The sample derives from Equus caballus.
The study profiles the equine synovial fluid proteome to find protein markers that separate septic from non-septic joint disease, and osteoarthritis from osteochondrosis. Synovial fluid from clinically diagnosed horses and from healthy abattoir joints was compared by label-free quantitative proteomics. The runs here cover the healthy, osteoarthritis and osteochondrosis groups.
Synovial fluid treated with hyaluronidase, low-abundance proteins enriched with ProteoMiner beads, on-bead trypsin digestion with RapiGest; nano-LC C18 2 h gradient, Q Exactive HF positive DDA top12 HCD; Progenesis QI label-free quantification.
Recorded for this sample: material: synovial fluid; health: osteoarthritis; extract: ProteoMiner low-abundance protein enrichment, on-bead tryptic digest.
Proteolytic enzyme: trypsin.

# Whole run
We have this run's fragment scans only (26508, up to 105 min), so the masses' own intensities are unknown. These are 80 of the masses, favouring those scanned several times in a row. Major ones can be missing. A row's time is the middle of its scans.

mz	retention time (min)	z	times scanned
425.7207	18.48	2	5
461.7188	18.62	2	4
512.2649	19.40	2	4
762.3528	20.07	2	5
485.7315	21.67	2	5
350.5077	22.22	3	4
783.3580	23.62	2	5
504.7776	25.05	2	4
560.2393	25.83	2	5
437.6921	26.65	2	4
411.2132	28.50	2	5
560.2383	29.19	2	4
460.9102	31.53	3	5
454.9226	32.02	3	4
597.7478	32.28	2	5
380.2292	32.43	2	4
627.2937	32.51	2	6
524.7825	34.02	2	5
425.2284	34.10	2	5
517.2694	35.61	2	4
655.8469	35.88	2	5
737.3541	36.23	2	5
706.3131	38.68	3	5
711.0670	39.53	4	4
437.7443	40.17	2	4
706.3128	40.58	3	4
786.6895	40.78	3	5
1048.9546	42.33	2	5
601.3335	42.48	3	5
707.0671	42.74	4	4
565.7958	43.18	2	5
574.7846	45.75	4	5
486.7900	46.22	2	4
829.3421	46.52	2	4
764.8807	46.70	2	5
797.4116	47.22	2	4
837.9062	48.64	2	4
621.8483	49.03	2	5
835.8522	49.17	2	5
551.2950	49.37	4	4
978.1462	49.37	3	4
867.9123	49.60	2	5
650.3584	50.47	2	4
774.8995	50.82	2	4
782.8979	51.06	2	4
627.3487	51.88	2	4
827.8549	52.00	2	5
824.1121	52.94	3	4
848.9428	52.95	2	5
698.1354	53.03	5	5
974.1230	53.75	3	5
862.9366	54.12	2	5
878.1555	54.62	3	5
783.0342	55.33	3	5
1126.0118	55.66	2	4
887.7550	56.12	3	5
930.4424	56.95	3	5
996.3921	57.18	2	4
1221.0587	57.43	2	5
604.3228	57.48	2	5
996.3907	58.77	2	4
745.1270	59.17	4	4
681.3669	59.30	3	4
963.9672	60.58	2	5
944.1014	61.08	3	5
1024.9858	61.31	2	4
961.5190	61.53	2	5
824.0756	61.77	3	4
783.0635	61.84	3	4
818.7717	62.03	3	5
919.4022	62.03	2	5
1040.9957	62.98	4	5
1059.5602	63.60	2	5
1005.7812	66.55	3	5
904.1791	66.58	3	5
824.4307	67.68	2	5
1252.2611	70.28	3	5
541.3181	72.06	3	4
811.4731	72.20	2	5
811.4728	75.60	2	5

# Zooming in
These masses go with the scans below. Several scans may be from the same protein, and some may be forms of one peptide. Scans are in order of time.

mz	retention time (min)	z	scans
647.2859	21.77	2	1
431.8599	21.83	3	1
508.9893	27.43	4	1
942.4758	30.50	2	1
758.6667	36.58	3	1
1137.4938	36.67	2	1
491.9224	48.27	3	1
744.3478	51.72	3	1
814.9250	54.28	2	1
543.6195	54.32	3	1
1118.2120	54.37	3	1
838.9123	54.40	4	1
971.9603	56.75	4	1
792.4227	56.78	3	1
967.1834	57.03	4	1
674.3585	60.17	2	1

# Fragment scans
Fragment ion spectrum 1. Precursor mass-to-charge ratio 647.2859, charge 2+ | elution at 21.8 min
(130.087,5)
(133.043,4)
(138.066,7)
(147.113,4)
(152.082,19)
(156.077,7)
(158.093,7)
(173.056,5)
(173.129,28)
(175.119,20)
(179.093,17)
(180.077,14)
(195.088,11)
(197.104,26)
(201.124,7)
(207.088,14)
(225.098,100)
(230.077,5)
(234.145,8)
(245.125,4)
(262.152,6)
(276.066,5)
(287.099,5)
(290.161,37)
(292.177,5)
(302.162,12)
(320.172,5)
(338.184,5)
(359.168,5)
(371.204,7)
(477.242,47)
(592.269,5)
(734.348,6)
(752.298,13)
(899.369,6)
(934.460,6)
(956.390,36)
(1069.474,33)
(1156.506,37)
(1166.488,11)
Fragment ions: 175.119 y(1) | 262.152 y(2) | 477.242 y(4) | 592.269 y(5) | 752.298 y(6) | 899.369 y(7) | 956.390 y(8) | 1069.474 y(9) | 1156.506 y(10) | 225.098 b(2) | 338.184 b(3) | 158.093 y(1)-NH3 | 245.125 y(2)-NH3 | 359.168 y(3)-NH3 | 207.088 b(2)-H2O | 320.172 b(3)-H2O | 197.104 a(2) | 173.129 internal-SL-CO | 201.124 internal-SL | 276.066 internal-C(cam)D | 133.043 immonium C(cam)
Sequence: HSLGFC(cam)DTNSR, 0.99
Likely also present: DGGGASLAEYHSK (2+), giving 147.113 y(1) | 173.056 b(2) | 230.077 b(3) | 234.145 y(2) | 287.099 b(4) | 371.204 y(3) | 734.348 y(6) | 934.460 y(8)

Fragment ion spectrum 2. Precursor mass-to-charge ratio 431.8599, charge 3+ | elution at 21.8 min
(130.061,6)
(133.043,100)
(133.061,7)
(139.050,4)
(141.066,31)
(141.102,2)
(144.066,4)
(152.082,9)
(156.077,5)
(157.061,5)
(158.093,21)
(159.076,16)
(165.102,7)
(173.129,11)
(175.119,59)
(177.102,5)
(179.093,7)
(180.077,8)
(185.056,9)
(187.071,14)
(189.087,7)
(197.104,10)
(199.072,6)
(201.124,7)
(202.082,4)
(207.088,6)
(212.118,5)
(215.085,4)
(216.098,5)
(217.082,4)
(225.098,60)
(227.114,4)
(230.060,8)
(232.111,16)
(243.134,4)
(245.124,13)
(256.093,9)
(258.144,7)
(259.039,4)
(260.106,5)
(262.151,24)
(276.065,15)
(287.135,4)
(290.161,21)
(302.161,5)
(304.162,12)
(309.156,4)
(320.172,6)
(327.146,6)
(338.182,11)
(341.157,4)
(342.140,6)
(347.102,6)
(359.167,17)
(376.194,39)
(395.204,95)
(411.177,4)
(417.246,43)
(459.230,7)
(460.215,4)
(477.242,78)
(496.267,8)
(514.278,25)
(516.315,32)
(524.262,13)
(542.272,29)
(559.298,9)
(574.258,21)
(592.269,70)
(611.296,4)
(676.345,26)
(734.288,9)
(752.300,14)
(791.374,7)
The same neutral mass as scan 1, in a different charge state and at about the same time. The peaks in common include scan 1's b(2), b(3), y(1), y(2), y(4), y(5) and y(6).
Fragment ions: 175.119 y(1) | 262.151 y(2) | 376.194 y(3) | 477.242 y(4) | 592.269 y(5) | 752.300 y(6) | 225.098 b(2) | 338.182 b(3) | 395.204 b(4) | 542.272 b(5) | 158.093 y(1)-NH3 | 245.124 y(2)-NH3 | 359.167 y(3)-NH3 | 459.230 y(4)-H2O | 460.215 y(4)-NH3 | 574.258 y(5)-H2O | 734.288 y(6)-H2O | 207.088 b(2)-H2O | 320.172 b(3)-H2O | 524.262 b(5)-H2O | 197.104 a(2) | 514.278 a(5) | 173.129 internal-SL-CO | 189.087 internal-DT-CO | 199.072 internal-DT-H2O | 201.124 internal-SL | 202.082 internal-NS | 216.098 internal-TN | 217.082 internal-DT | 258.144 internal-SLG | 276.065 internal-C(cam)D | 133.043 immonium C(cam)
Sequence: HSLGFC(cam)DTNSR, 0.99
Likely also present: ADC(cam)VLER (2+), giving 187.071 b(2) | 304.162 y(2) | 347.102 b(3) | 417.246 y(3) | 516.315 y(4) | 676.345 y(5) | 791.374 y(6)

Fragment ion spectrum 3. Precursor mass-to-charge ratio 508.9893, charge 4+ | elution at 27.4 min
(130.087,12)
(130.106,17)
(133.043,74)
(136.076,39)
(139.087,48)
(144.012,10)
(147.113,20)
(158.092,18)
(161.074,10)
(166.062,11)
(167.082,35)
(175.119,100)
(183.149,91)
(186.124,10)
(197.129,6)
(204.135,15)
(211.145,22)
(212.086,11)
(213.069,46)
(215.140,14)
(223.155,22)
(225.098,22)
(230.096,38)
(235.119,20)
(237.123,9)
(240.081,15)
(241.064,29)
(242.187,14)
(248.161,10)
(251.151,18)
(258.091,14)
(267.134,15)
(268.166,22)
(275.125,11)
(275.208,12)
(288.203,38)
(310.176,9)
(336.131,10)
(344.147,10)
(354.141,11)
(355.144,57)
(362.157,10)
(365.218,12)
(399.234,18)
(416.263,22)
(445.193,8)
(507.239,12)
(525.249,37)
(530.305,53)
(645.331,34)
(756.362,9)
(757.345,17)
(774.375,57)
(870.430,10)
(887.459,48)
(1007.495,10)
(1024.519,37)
Fragment ions: 175.119 y(1) | 288.203 y(2) | 416.263 y(3) | 530.305 y(4) | 645.331 y(5) | 774.375 y(6) | 887.459 y(7) | 1024.519 y(8) | 258.091 b(2) | 355.144 b(3) | 525.249 b(5) | 158.092 y(1)-NH3 | 399.234 y(3)-NH3 | 756.362 y(6)-H2O | 757.345 y(6)-NH3 | 870.430 y(7)-NH3 | 1007.495 y(8)-NH3 | 240.081 b(2)-H2O | 507.239 b(5)-H2O | 133.043 a(1) | 230.096 a(2) | 183.149 internal-PI-CO | 211.145 internal-PI | 223.155 internal-HI-CO | 225.098 internal-SH | 251.151 internal-HI | 268.166 internal-PIG | 275.125 internal-HH | 336.131 internal-ESH-H2O | 344.147 internal-SHH-H2O | 354.141 internal-ESH | 362.157 internal-SHH | 365.218 internal-PPIG
Sequence: C(cam)PPIGMESHHIEDNQIR, 0.99

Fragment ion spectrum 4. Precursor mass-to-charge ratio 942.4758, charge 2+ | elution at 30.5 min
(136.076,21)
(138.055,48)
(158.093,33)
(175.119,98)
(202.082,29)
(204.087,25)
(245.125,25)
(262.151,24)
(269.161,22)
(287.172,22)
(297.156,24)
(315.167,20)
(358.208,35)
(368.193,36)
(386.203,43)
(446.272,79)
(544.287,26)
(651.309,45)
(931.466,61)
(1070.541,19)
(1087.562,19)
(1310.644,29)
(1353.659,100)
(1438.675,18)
Fragment ions: 175.119 y(1) | 262.151 y(2) | 446.272 y(4) | 931.466 y(8) | 1087.562 y(9) | 544.287 y(9)++ | 202.082 b(3) | 315.167 b(4) | 386.203 b(5) | 1438.675 b(14) | 158.093 y(1)-NH3 | 245.125 y(2)-NH3 | 358.208 y(3)-NH3 | 1070.541 y(9)-NH3 | 1353.659 y(12)-NH3 | 297.156 b(4)-H2O | 368.193 b(5)-H2O | 287.172 a(4)
Sequence: GGSLAQPADRPQMEALSR, 0.90

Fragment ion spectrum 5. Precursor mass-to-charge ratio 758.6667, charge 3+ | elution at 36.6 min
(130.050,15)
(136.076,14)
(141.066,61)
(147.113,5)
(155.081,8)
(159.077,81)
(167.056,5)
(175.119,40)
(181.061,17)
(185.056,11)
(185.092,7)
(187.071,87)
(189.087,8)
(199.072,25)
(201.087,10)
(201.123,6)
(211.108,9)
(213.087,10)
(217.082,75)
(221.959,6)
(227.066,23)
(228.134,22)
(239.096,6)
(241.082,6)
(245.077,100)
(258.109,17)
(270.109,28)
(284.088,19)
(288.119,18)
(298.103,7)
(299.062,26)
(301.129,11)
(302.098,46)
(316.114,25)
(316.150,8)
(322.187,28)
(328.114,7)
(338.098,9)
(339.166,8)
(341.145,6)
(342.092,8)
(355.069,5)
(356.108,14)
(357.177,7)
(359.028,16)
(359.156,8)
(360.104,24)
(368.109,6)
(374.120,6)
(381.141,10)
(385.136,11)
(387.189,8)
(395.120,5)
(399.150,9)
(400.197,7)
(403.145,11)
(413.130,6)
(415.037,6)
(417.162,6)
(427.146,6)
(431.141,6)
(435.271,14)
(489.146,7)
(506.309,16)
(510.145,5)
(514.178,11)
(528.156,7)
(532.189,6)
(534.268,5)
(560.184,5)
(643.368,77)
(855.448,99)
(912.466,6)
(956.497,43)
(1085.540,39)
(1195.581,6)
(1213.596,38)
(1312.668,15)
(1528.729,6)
Fragment ions: 175.119 y(1) | 322.187 y(2) | 435.271 y(3) | 506.309 y(4) | 643.368 y(5) | 855.448 y(7) | 956.497 y(8) | 1085.540 y(9) | 1213.596 y(10) | 1312.668 y(11) | 1528.729 y(13) | 187.071 b(2) | 302.098 b(3) | 431.141 b(4) | 534.268 y(9)-H2O++ | 1195.581 y(10)-H2O | 284.088 b(3)-H2O | 413.130 b(4)-H2O | 528.156 b(5)-H2O | 159.077 a(2) | 403.145 a(4) | 185.092 internal-PD-CO | 189.087 internal-SE-CO | 199.072 internal-SE-H2O | 201.087 internal-EA | 213.087 internal-PD | 217.082 internal-SE | 227.066 internal-ED-H2O | 228.134 internal-VQ | 245.077 internal-ED | 258.109 internal-QE | 270.109 internal-EAS-H2O | 288.119 internal-EAS | 298.103 internal-DEA-H2O | 316.114 internal-DEA | 316.150 internal-SEV | 339.166 internal-EVQ-H2O | 341.145 internal-QET-H2O | 342.092 internal-DED-H2O | 356.108 internal-EDE-H2O | 357.177 internal-EVQ | 359.156 internal-QET | 360.104 internal-DED | 374.120 internal-EDE | 387.189 internal-ASEV | 417.162 internal-EASE | 489.146 internal-EDED
Sequence: GEDEDEASEVQETPDHAIFR, 0.99

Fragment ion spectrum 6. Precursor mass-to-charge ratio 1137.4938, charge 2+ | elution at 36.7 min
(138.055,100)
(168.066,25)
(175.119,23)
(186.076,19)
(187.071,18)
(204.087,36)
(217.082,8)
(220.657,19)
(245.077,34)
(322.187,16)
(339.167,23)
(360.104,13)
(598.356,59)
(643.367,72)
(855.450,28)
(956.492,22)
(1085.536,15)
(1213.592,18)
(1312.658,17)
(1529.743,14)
The same neutral mass as scan 5, at another charge and at about the same time. Recurring here: that scan's y(1), y(2), y(5), y(7), y(8), y(9), y(10) and y(11).
Fragment ions: 175.119 y(1) | 322.187 y(2) | 643.367 y(5) | 855.450 y(7) | 956.492 y(8) | 1085.536 y(9) | 1213.592 y(10) | 1312.658 y(11) | 187.071 b(2) | 360.104 internal-DED
Sequence: GEDEDEASEVQETPDHAIFR, 0.90

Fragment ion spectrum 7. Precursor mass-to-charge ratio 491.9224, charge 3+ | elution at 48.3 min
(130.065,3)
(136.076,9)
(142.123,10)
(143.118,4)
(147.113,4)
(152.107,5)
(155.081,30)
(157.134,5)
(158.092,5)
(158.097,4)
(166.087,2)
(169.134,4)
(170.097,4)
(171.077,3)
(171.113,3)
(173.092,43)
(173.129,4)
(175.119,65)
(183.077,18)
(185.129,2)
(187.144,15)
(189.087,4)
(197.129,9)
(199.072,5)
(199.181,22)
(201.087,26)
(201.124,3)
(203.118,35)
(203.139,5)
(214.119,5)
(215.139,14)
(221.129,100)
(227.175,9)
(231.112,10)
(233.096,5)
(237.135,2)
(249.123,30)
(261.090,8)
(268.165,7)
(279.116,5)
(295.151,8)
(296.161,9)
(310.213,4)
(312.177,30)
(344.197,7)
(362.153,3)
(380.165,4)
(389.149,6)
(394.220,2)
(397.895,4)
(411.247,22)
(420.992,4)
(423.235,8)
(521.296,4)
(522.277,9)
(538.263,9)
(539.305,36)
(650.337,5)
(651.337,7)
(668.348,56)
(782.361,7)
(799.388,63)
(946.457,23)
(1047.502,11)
Fragment ions: 175.119 y(1) | 312.177 y(2) | 411.247 y(3) | 539.305 y(4) | 668.348 y(5) | 799.388 y(6) | 946.457 y(7) | 1047.502 y(8) | 201.087 b(2) | 158.092 y(1)-NH3 | 295.151 y(2)-NH3 | 394.220 y(3)-NH3 | 521.296 y(4)-H2O | 522.277 y(4)-NH3 | 650.337 y(5)-H2O | 782.361 y(6)-NH3 | 183.077 b(2)-H2O | 296.161 b(3)-H2O | 173.092 a(2) | 157.134 internal-AL-CO | 185.129 internal-AL | 187.144 internal-LT-CO | 197.129 internal-LT-H2O | 199.181 internal-LL-CO | 215.139 internal-LT | 221.129 internal-TF-CO | 227.175 internal-LL | 231.112 internal-TF-H2O | 233.096 internal-ME-CO | 237.135 internal-VH | 249.123 internal-TF | 261.090 internal-ME | 279.116 internal-FM | 362.153 internal-TFM-H2O | 380.165 internal-TFM | 389.149 internal-MEQ
Sequence: EALLTFMEQVHR, 0.99

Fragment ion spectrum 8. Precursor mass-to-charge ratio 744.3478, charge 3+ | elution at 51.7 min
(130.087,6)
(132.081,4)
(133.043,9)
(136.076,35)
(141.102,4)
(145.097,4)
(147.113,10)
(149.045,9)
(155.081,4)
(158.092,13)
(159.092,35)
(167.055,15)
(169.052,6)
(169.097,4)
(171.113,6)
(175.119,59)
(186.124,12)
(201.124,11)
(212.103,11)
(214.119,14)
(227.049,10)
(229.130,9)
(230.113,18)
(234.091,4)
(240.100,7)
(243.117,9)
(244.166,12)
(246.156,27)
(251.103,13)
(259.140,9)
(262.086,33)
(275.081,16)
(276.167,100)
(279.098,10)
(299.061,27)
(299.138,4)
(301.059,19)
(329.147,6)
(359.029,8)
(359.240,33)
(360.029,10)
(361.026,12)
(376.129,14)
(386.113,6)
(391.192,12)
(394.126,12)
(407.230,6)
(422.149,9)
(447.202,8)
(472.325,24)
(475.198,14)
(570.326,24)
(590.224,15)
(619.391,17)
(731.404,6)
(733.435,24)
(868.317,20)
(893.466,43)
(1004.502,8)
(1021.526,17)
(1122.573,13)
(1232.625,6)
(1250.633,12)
Fragment ions: 175.119 y(1) | 246.156 y(2) | 359.240 y(3) | 472.325 y(4) | 619.391 y(5) | 733.435 y(6) | 893.466 y(7) | 1021.526 y(8) | 1122.573 y(9) | 1250.633 y(11) | 262.086 b(2) | 376.129 b(3) | 475.198 b(4) | 590.224 b(5) | 868.317 b(7) | 158.092 y(1)-NH3 | 229.130 y(2)-NH3 | 1004.502 y(8)-NH3 | 1232.625 y(11)-H2O | 234.091 a(2) | 447.202 a(4) | 171.113 internal-IG | 186.124 internal-NV-CO | 212.103 internal-TQ-H2O | 214.119 internal-NV | 230.113 internal-TQ | 251.103 internal-DY-CO | 275.081 internal-C(cam)N | 279.098 internal-DY | 329.147 internal-NVD | 394.126 internal-DYD | 422.149 internal-C(cam)NF | 133.043 immonium C(cam) | 136.076 immonium Y
Sequence: TC(cam)NVDYDIGATQC(cam)NFILAR, 0.99

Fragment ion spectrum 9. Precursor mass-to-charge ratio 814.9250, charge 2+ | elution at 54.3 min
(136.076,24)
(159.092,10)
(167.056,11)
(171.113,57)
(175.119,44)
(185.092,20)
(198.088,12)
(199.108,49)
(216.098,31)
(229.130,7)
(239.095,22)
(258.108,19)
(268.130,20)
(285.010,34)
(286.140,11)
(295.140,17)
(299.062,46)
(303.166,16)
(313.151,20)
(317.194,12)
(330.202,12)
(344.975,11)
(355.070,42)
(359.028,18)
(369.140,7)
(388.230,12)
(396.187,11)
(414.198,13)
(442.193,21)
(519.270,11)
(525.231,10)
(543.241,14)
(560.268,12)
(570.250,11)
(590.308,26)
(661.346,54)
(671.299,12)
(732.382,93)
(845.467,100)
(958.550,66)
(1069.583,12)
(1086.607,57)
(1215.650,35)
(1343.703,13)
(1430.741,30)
Fragment ions: 175.119 y(1) | 317.194 y(3) | 388.230 y(4) | 519.270 y(5) | 590.308 y(6) | 661.346 y(7) | 732.382 y(8) | 845.467 y(9) | 958.550 y(10) | 1086.607 y(11) | 1215.650 y(12) | 1343.703 y(13) | 1430.741 y(14) | 199.108 b(2) | 286.140 b(3) | 414.198 b(4) | 543.241 b(5) | 671.299 b(6) | 229.130 y(2)-NH3 | 1069.583 y(11)-NH3 | 268.130 b(3)-H2O | 396.187 b(4)-H2O | 525.231 b(5)-H2O | 171.113 a(2) | 185.092 internal-PS | 198.088 internal-SQ-H2O | 216.098 internal-SQ | 258.108 internal-QE | 295.140 internal-PSQ-H2O | 313.151 internal-PSQ | 442.193 internal-PSQE | 570.250 internal-PSQEQ
Sequence: TPSQEQLLAAAMAAAR, 0.99

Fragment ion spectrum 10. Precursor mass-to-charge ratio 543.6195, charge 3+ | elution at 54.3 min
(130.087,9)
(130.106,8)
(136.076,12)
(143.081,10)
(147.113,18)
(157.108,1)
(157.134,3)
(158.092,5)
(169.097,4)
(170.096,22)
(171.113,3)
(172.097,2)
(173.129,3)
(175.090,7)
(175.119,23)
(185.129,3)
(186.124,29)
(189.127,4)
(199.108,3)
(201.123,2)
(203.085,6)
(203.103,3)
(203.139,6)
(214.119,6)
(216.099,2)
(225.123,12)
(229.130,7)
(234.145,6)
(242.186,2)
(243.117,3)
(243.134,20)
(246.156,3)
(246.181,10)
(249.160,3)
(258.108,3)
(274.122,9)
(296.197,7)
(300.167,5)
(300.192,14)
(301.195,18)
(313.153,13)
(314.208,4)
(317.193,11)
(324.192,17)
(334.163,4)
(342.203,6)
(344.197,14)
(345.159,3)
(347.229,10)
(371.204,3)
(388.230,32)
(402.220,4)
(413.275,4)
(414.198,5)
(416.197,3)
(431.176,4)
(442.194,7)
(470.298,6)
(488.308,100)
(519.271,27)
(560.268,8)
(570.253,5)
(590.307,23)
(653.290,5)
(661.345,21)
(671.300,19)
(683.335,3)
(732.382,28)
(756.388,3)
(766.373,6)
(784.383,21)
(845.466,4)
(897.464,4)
The same neutral mass as scan 9, in a different charge state and at about the same time. Recurring here: scan 9's y(1), y(3), y(4), y(5), y(6), y(7), y(8) and y(9).
Fragment ions: 175.119 y(1) | 246.156 y(2) | 317.193 y(3) | 388.230 y(4) | 519.271 y(5) | 590.307 y(6) | 661.345 y(7) | 732.382 y(8) | 845.466 y(9) | 199.108 b(2) | 414.198 b(4) | 671.300 b(6) | 784.383 b(7) | 897.464 b(8) | 157.108 y(1)-H2O | 158.092 y(1)-NH3 | 229.130 y(2)-NH3 | 300.167 y(3)-NH3 | 371.204 y(4)-NH3 | 653.290 b(6)-H2O | 766.373 b(7)-H2O | 171.113 a(2) | 756.388 a(7) | 214.119 internal-AAA | 274.122 internal-AAM | 313.153 internal-PSQ | 345.159 internal-AAAM | 442.194 internal-PSQE | 570.253 internal-PSQEQ | 683.335 internal-PSQEQL
Sequence: TPSQEQLLAAAMAAAR, 0.99

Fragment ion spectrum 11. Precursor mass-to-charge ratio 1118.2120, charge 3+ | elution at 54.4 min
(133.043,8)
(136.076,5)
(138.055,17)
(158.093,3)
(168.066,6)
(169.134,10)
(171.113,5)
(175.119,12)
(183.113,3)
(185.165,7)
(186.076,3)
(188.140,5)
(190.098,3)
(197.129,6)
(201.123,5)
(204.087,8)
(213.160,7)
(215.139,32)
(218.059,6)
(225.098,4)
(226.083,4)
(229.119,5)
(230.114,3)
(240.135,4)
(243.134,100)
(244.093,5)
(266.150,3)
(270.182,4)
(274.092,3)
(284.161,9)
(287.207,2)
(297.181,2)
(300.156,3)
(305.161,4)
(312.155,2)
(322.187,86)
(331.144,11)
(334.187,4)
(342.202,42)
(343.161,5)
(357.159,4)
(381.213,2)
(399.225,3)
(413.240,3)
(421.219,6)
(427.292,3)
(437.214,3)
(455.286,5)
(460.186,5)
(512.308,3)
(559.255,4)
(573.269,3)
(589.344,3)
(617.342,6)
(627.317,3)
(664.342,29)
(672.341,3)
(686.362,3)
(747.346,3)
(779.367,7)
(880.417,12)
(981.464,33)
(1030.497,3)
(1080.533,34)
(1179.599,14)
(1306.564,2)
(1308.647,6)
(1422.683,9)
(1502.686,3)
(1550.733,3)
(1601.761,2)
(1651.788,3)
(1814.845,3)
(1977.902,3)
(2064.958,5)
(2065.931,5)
Fragment ions: 175.119 y(1) | 322.187 y(2) | 437.214 y(3) | 664.342 y(5) | 779.367 y(6) | 880.417 y(7) | 981.464 y(8) | 1080.533 y(9) | 1179.599 y(10) | 1308.647 y(11) | 1422.683 y(12) | 1550.733 y(13) | 1651.788 y(14) | 1814.845 y(15) | 1977.902 y(16) | 2064.958 y(17) | 243.134 b(2) | 342.202 b(3) | 455.286 b(4) | 512.308 b(5) | 672.341 b(6) | 158.093 y(1)-NH3 | 305.161 y(2)-NH3 | 215.139 a(2) | 427.292 a(4) | 169.134 internal-PV-CO | 171.113 internal-LG | 183.113 internal-VT-H2O | 185.165 internal-VL-CO | 197.129 internal-PV | 201.123 internal-VT | 213.160 internal-VL | 218.059 internal-GC(cam) | 225.098 internal-HS | 226.083 internal-NE-H2O | 229.119 internal-EV | 230.114 internal-TQ | 244.093 internal-NE | 266.150 internal-PVS-H2O | 270.182 internal-VLG | 284.161 internal-PVS | 331.144 internal-LGC(cam) | 334.187 internal-PVH | 343.161 internal-NEV | 357.159 internal-C(cam)PV | 381.213 internal-PVSP | 399.225 internal-EVLG | 421.219 internal-SPVH | 617.342 internal-PVSPVH | 747.346 internal-PVHSYY | 133.043 immonium C(cam) | 136.076 immonium Y
Sequence: LEVLGC(cam)PVSPVHSYYTQNEVVTTDNLDFR, 0.99

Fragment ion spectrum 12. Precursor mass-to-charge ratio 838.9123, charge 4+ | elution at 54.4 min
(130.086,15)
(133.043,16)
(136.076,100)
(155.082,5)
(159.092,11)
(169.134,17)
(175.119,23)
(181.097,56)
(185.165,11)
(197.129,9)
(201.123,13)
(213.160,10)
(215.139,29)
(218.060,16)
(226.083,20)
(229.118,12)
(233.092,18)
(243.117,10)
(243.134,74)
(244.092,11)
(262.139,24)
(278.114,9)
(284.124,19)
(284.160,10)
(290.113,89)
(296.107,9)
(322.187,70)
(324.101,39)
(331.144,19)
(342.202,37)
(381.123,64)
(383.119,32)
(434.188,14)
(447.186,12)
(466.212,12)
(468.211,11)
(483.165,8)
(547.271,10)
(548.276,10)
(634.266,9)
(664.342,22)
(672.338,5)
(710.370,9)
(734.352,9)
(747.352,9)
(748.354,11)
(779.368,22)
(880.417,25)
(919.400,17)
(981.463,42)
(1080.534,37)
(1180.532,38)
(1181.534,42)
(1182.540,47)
Same neutral mass as scan 11, at another charge and at about the same time. Recurring here: that scan's b(6), y(1), y(2), y(5), y(6), y(7), y(8) and y(9).
Fragment ions: 175.119 y(1) | 322.187 y(2) | 664.342 y(5) | 779.368 y(6) | 880.417 y(7) | 981.463 y(8) | 1080.534 y(9) | 243.134 b(2) | 342.202 b(3) | 672.338 b(6) | 215.139 a(2) | 284.160 internal-PVS | 331.144 internal-LGC(cam) | 133.043 immonium C(cam) | 136.076 immonium Y
Sequence: LEVLGC(cam)PVSPVHSYYTQNEVVTTDNLDFR, 0.90

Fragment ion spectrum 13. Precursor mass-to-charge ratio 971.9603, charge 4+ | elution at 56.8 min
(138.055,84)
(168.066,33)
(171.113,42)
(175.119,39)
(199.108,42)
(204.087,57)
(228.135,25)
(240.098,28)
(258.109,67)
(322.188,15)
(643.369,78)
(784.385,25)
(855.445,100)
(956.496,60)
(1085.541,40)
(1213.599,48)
Fragment ions: 175.119 y(1) | 322.188 y(2) | 643.369 y(5) | 855.445 y(7) | 956.496 y(8) | 1085.541 y(9) | 1213.599 y(10) | 199.108 b(2) | 784.385 b(7) | 171.113 a(2) | 228.135 internal-VQ | 240.098 internal-QE-H2O | 258.109 internal-QE
Sequence: TPSQEQLLAAAMAAARGEDEDEASEVQETPDHAIFR as its M+1 isotope, 0.90

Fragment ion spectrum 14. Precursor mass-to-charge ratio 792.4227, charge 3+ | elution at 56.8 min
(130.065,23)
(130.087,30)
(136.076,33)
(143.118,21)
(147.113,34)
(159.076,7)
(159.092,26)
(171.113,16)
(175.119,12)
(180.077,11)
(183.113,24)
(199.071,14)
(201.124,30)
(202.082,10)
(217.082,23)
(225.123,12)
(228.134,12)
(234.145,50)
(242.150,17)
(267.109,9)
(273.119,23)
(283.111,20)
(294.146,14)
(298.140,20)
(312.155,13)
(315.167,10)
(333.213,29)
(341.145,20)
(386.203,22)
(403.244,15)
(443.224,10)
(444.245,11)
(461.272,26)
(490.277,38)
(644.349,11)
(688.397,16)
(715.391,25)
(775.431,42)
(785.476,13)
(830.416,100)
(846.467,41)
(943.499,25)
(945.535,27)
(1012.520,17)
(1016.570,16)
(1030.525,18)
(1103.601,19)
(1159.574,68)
Fragment ions: 147.113 y(1) | 234.145 y(2) | 333.213 y(3) | 461.272 y(4) | 688.397 y(6) | 775.431 y(7) | 846.467 y(8) | 945.535 y(9) | 1016.570 y(10) | 1103.601 y(11) | 403.244 b(3) | 490.277 b(4) | 644.349 b(6) | 715.391 b(7) | 830.416 b(8) | 943.499 b(9) | 1030.525 b(10) | 1159.574 b(11) | 130.087 y(1)-NH3 | 444.245 y(4)-NH3 | 1012.520 b(10)-H2O | 143.118 internal-AV-CO | 159.076 internal-SA | 171.113 internal-AV | 183.113 internal-LS-H2O | 199.071 internal-SE-H2O | 201.124 internal-LS | 202.082 internal-SN | 217.082 internal-SE | 228.134 internal-NL | 242.150 internal-LQ | 273.119 internal-ASN | 315.167 internal-SNL | 341.145 internal-PGAD | 386.203 internal-ASNL | 443.224 internal-SNLQ
Sequence: RVFSPGADLSELSAVASNLQVSK, 0.99

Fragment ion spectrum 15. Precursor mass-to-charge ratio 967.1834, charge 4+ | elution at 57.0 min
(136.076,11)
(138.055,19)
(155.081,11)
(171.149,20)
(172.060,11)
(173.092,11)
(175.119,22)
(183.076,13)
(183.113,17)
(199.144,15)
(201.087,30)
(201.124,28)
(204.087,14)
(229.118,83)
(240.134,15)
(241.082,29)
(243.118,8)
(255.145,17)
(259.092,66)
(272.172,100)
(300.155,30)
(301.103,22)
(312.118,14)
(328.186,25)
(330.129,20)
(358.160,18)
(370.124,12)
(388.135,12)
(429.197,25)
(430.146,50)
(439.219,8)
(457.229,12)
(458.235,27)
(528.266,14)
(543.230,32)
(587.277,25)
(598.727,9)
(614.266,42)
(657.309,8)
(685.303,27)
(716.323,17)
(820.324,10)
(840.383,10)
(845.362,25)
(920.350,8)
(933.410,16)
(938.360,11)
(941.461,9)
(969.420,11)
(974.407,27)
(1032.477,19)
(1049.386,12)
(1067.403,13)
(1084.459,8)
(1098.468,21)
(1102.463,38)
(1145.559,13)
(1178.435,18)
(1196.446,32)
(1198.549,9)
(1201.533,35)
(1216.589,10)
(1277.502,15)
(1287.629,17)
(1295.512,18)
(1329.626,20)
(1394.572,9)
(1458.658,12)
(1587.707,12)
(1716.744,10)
Fragment ions: 175.119 y(1) | 272.172 y(2) | 458.235 y(4) | 587.277 y(5) | 716.323 y(6) | 845.362 y(7) | 974.407 y(8) | 1102.463 y(9) | 1201.533 y(10) | 1329.626 y(11) | 1458.658 y(12) | 1587.707 y(13) | 1716.744 y(14) | 938.360 b(8) | 1067.403 b(9) | 1196.446 b(10) | 598.727 b(10)++ | 1295.512 b(11) | 1394.572 b(12) | 255.145 y(2)-NH3 | 1084.459 y(9)-H2O | 840.383 b(8)-H3PO4 | 920.350 b(8)-H2O | 969.420 b(9)-H3PO4 | 1049.386 b(9)-H2O | 1098.468 b(10)-H3PO4 | 1178.435 b(10)-H2O | 1277.502 b(11)-H2O | 171.149 internal-VV-CO | 173.092 internal-EA-CO | 183.076 internal-EA-H2O | 199.144 internal-VV | 201.087 internal-EA | 201.124 internal-EV-CO | 229.118 internal-EV | 241.082 internal-EE-H2O | 259.092 internal-EE | 300.155 internal-VEA | 312.118 internal-EAE-H2O | 328.186 internal-EVV | 330.129 internal-EAE | 358.160 internal-EEV | 370.124 internal-EEE-H2O | 388.135 internal-EEE | 429.197 internal-VEAE | 457.229 internal-EEVV
Sequence: EGVRAS(ph)EEEEVVEAEVVEVEEEKVQEEEEGEPR, 0.95

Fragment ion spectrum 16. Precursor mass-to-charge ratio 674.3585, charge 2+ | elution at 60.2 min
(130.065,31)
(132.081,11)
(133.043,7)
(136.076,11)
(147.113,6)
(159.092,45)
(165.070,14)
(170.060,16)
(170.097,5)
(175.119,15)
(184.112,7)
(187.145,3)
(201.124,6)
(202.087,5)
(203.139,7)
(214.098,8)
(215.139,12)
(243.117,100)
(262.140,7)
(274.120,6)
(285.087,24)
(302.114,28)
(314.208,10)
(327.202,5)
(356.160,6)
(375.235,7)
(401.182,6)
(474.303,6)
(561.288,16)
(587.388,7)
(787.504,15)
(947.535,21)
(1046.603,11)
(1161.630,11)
Fragment ions: 175.119 y(1) | 375.235 y(3) | 474.303 y(4) | 587.388 y(5) | 787.504 y(7) | 947.535 y(8) | 1046.603 y(9) | 1161.630 y(10) | 302.114 b(2) | 401.182 b(3) | 274.120 a(2) | 314.208 internal-LSI | 133.043 immonium C(cam) | 159.092 immonium W
Sequence: WDVC(cam)LSIVSLR, 0.99

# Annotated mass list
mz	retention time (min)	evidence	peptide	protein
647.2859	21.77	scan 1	HSLGFC(cam)DTNSR	C1QA
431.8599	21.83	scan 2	HSLGFC(cam)DTNSR	C1QA
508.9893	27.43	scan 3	C(cam)PPIGMESHHIEDNQIR	AEBP1
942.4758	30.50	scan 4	GGSLAQPADRPQMEALSR	CLEC11A
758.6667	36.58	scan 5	GEDEDEASEVQETPDHAIFR	AEBP1
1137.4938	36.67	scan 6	GEDEDEASEVQETPDHAIFR	AEBP1
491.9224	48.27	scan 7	EALLTFMEQVHR	AEBP1
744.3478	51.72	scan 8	TC(cam)NVDYDIGATQC(cam)NFILAR	AEBP1
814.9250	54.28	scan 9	TPSQEQLLAAAMAAAR	AEBP1
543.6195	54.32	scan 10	TPSQEQLLAAAMAAAR	AEBP1
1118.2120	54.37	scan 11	LEVLGC(cam)PVSPVHSYYTQNEVVTTDNLDFR	AEBP1
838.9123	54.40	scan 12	LEVLGC(cam)PVSPVHSYYTQNEVVTTDNLDFR	AEBP1
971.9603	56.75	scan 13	TPSQEQLLAAAMAAARGEDEDEASEVQETPDHAIFR as its M+1 isotope	AEBP1
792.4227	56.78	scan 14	RVFSPGADLSELSAVASNLQVSK	SERPINA10
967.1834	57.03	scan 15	EGVRAS(ph)EEEEVVEAEVVEVEEEKVQEEEEGEPR	SERPINA10
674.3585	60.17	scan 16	WDVC(cam)LSIVSLR	C1QA

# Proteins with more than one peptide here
- Scans 1, 2 and 16: 2 peptides of Complement C1q subcomponent subunit A (C1QA, A0A9L0RPF6). These scans cover residues 244-254 and 260-270 of its 318 residues.
- Scans 3, 5, 6, 7, 8, 9, 10, 11, 12 and 13: 7 peptides of Adipocyte enhancer-binding protein 1 (AEBP1, F7C2Y5). These scans cover residues 391-407, 541-569, 784-819, 901-912 and 972-990 of its 1146 residues.
- Scans 14 and 15: 2 peptides of Serpin family A member 10 (SERPINA10, A0A5F5Q4D2). These scans cover residues 67-99 and 391-413 of its 476 residues.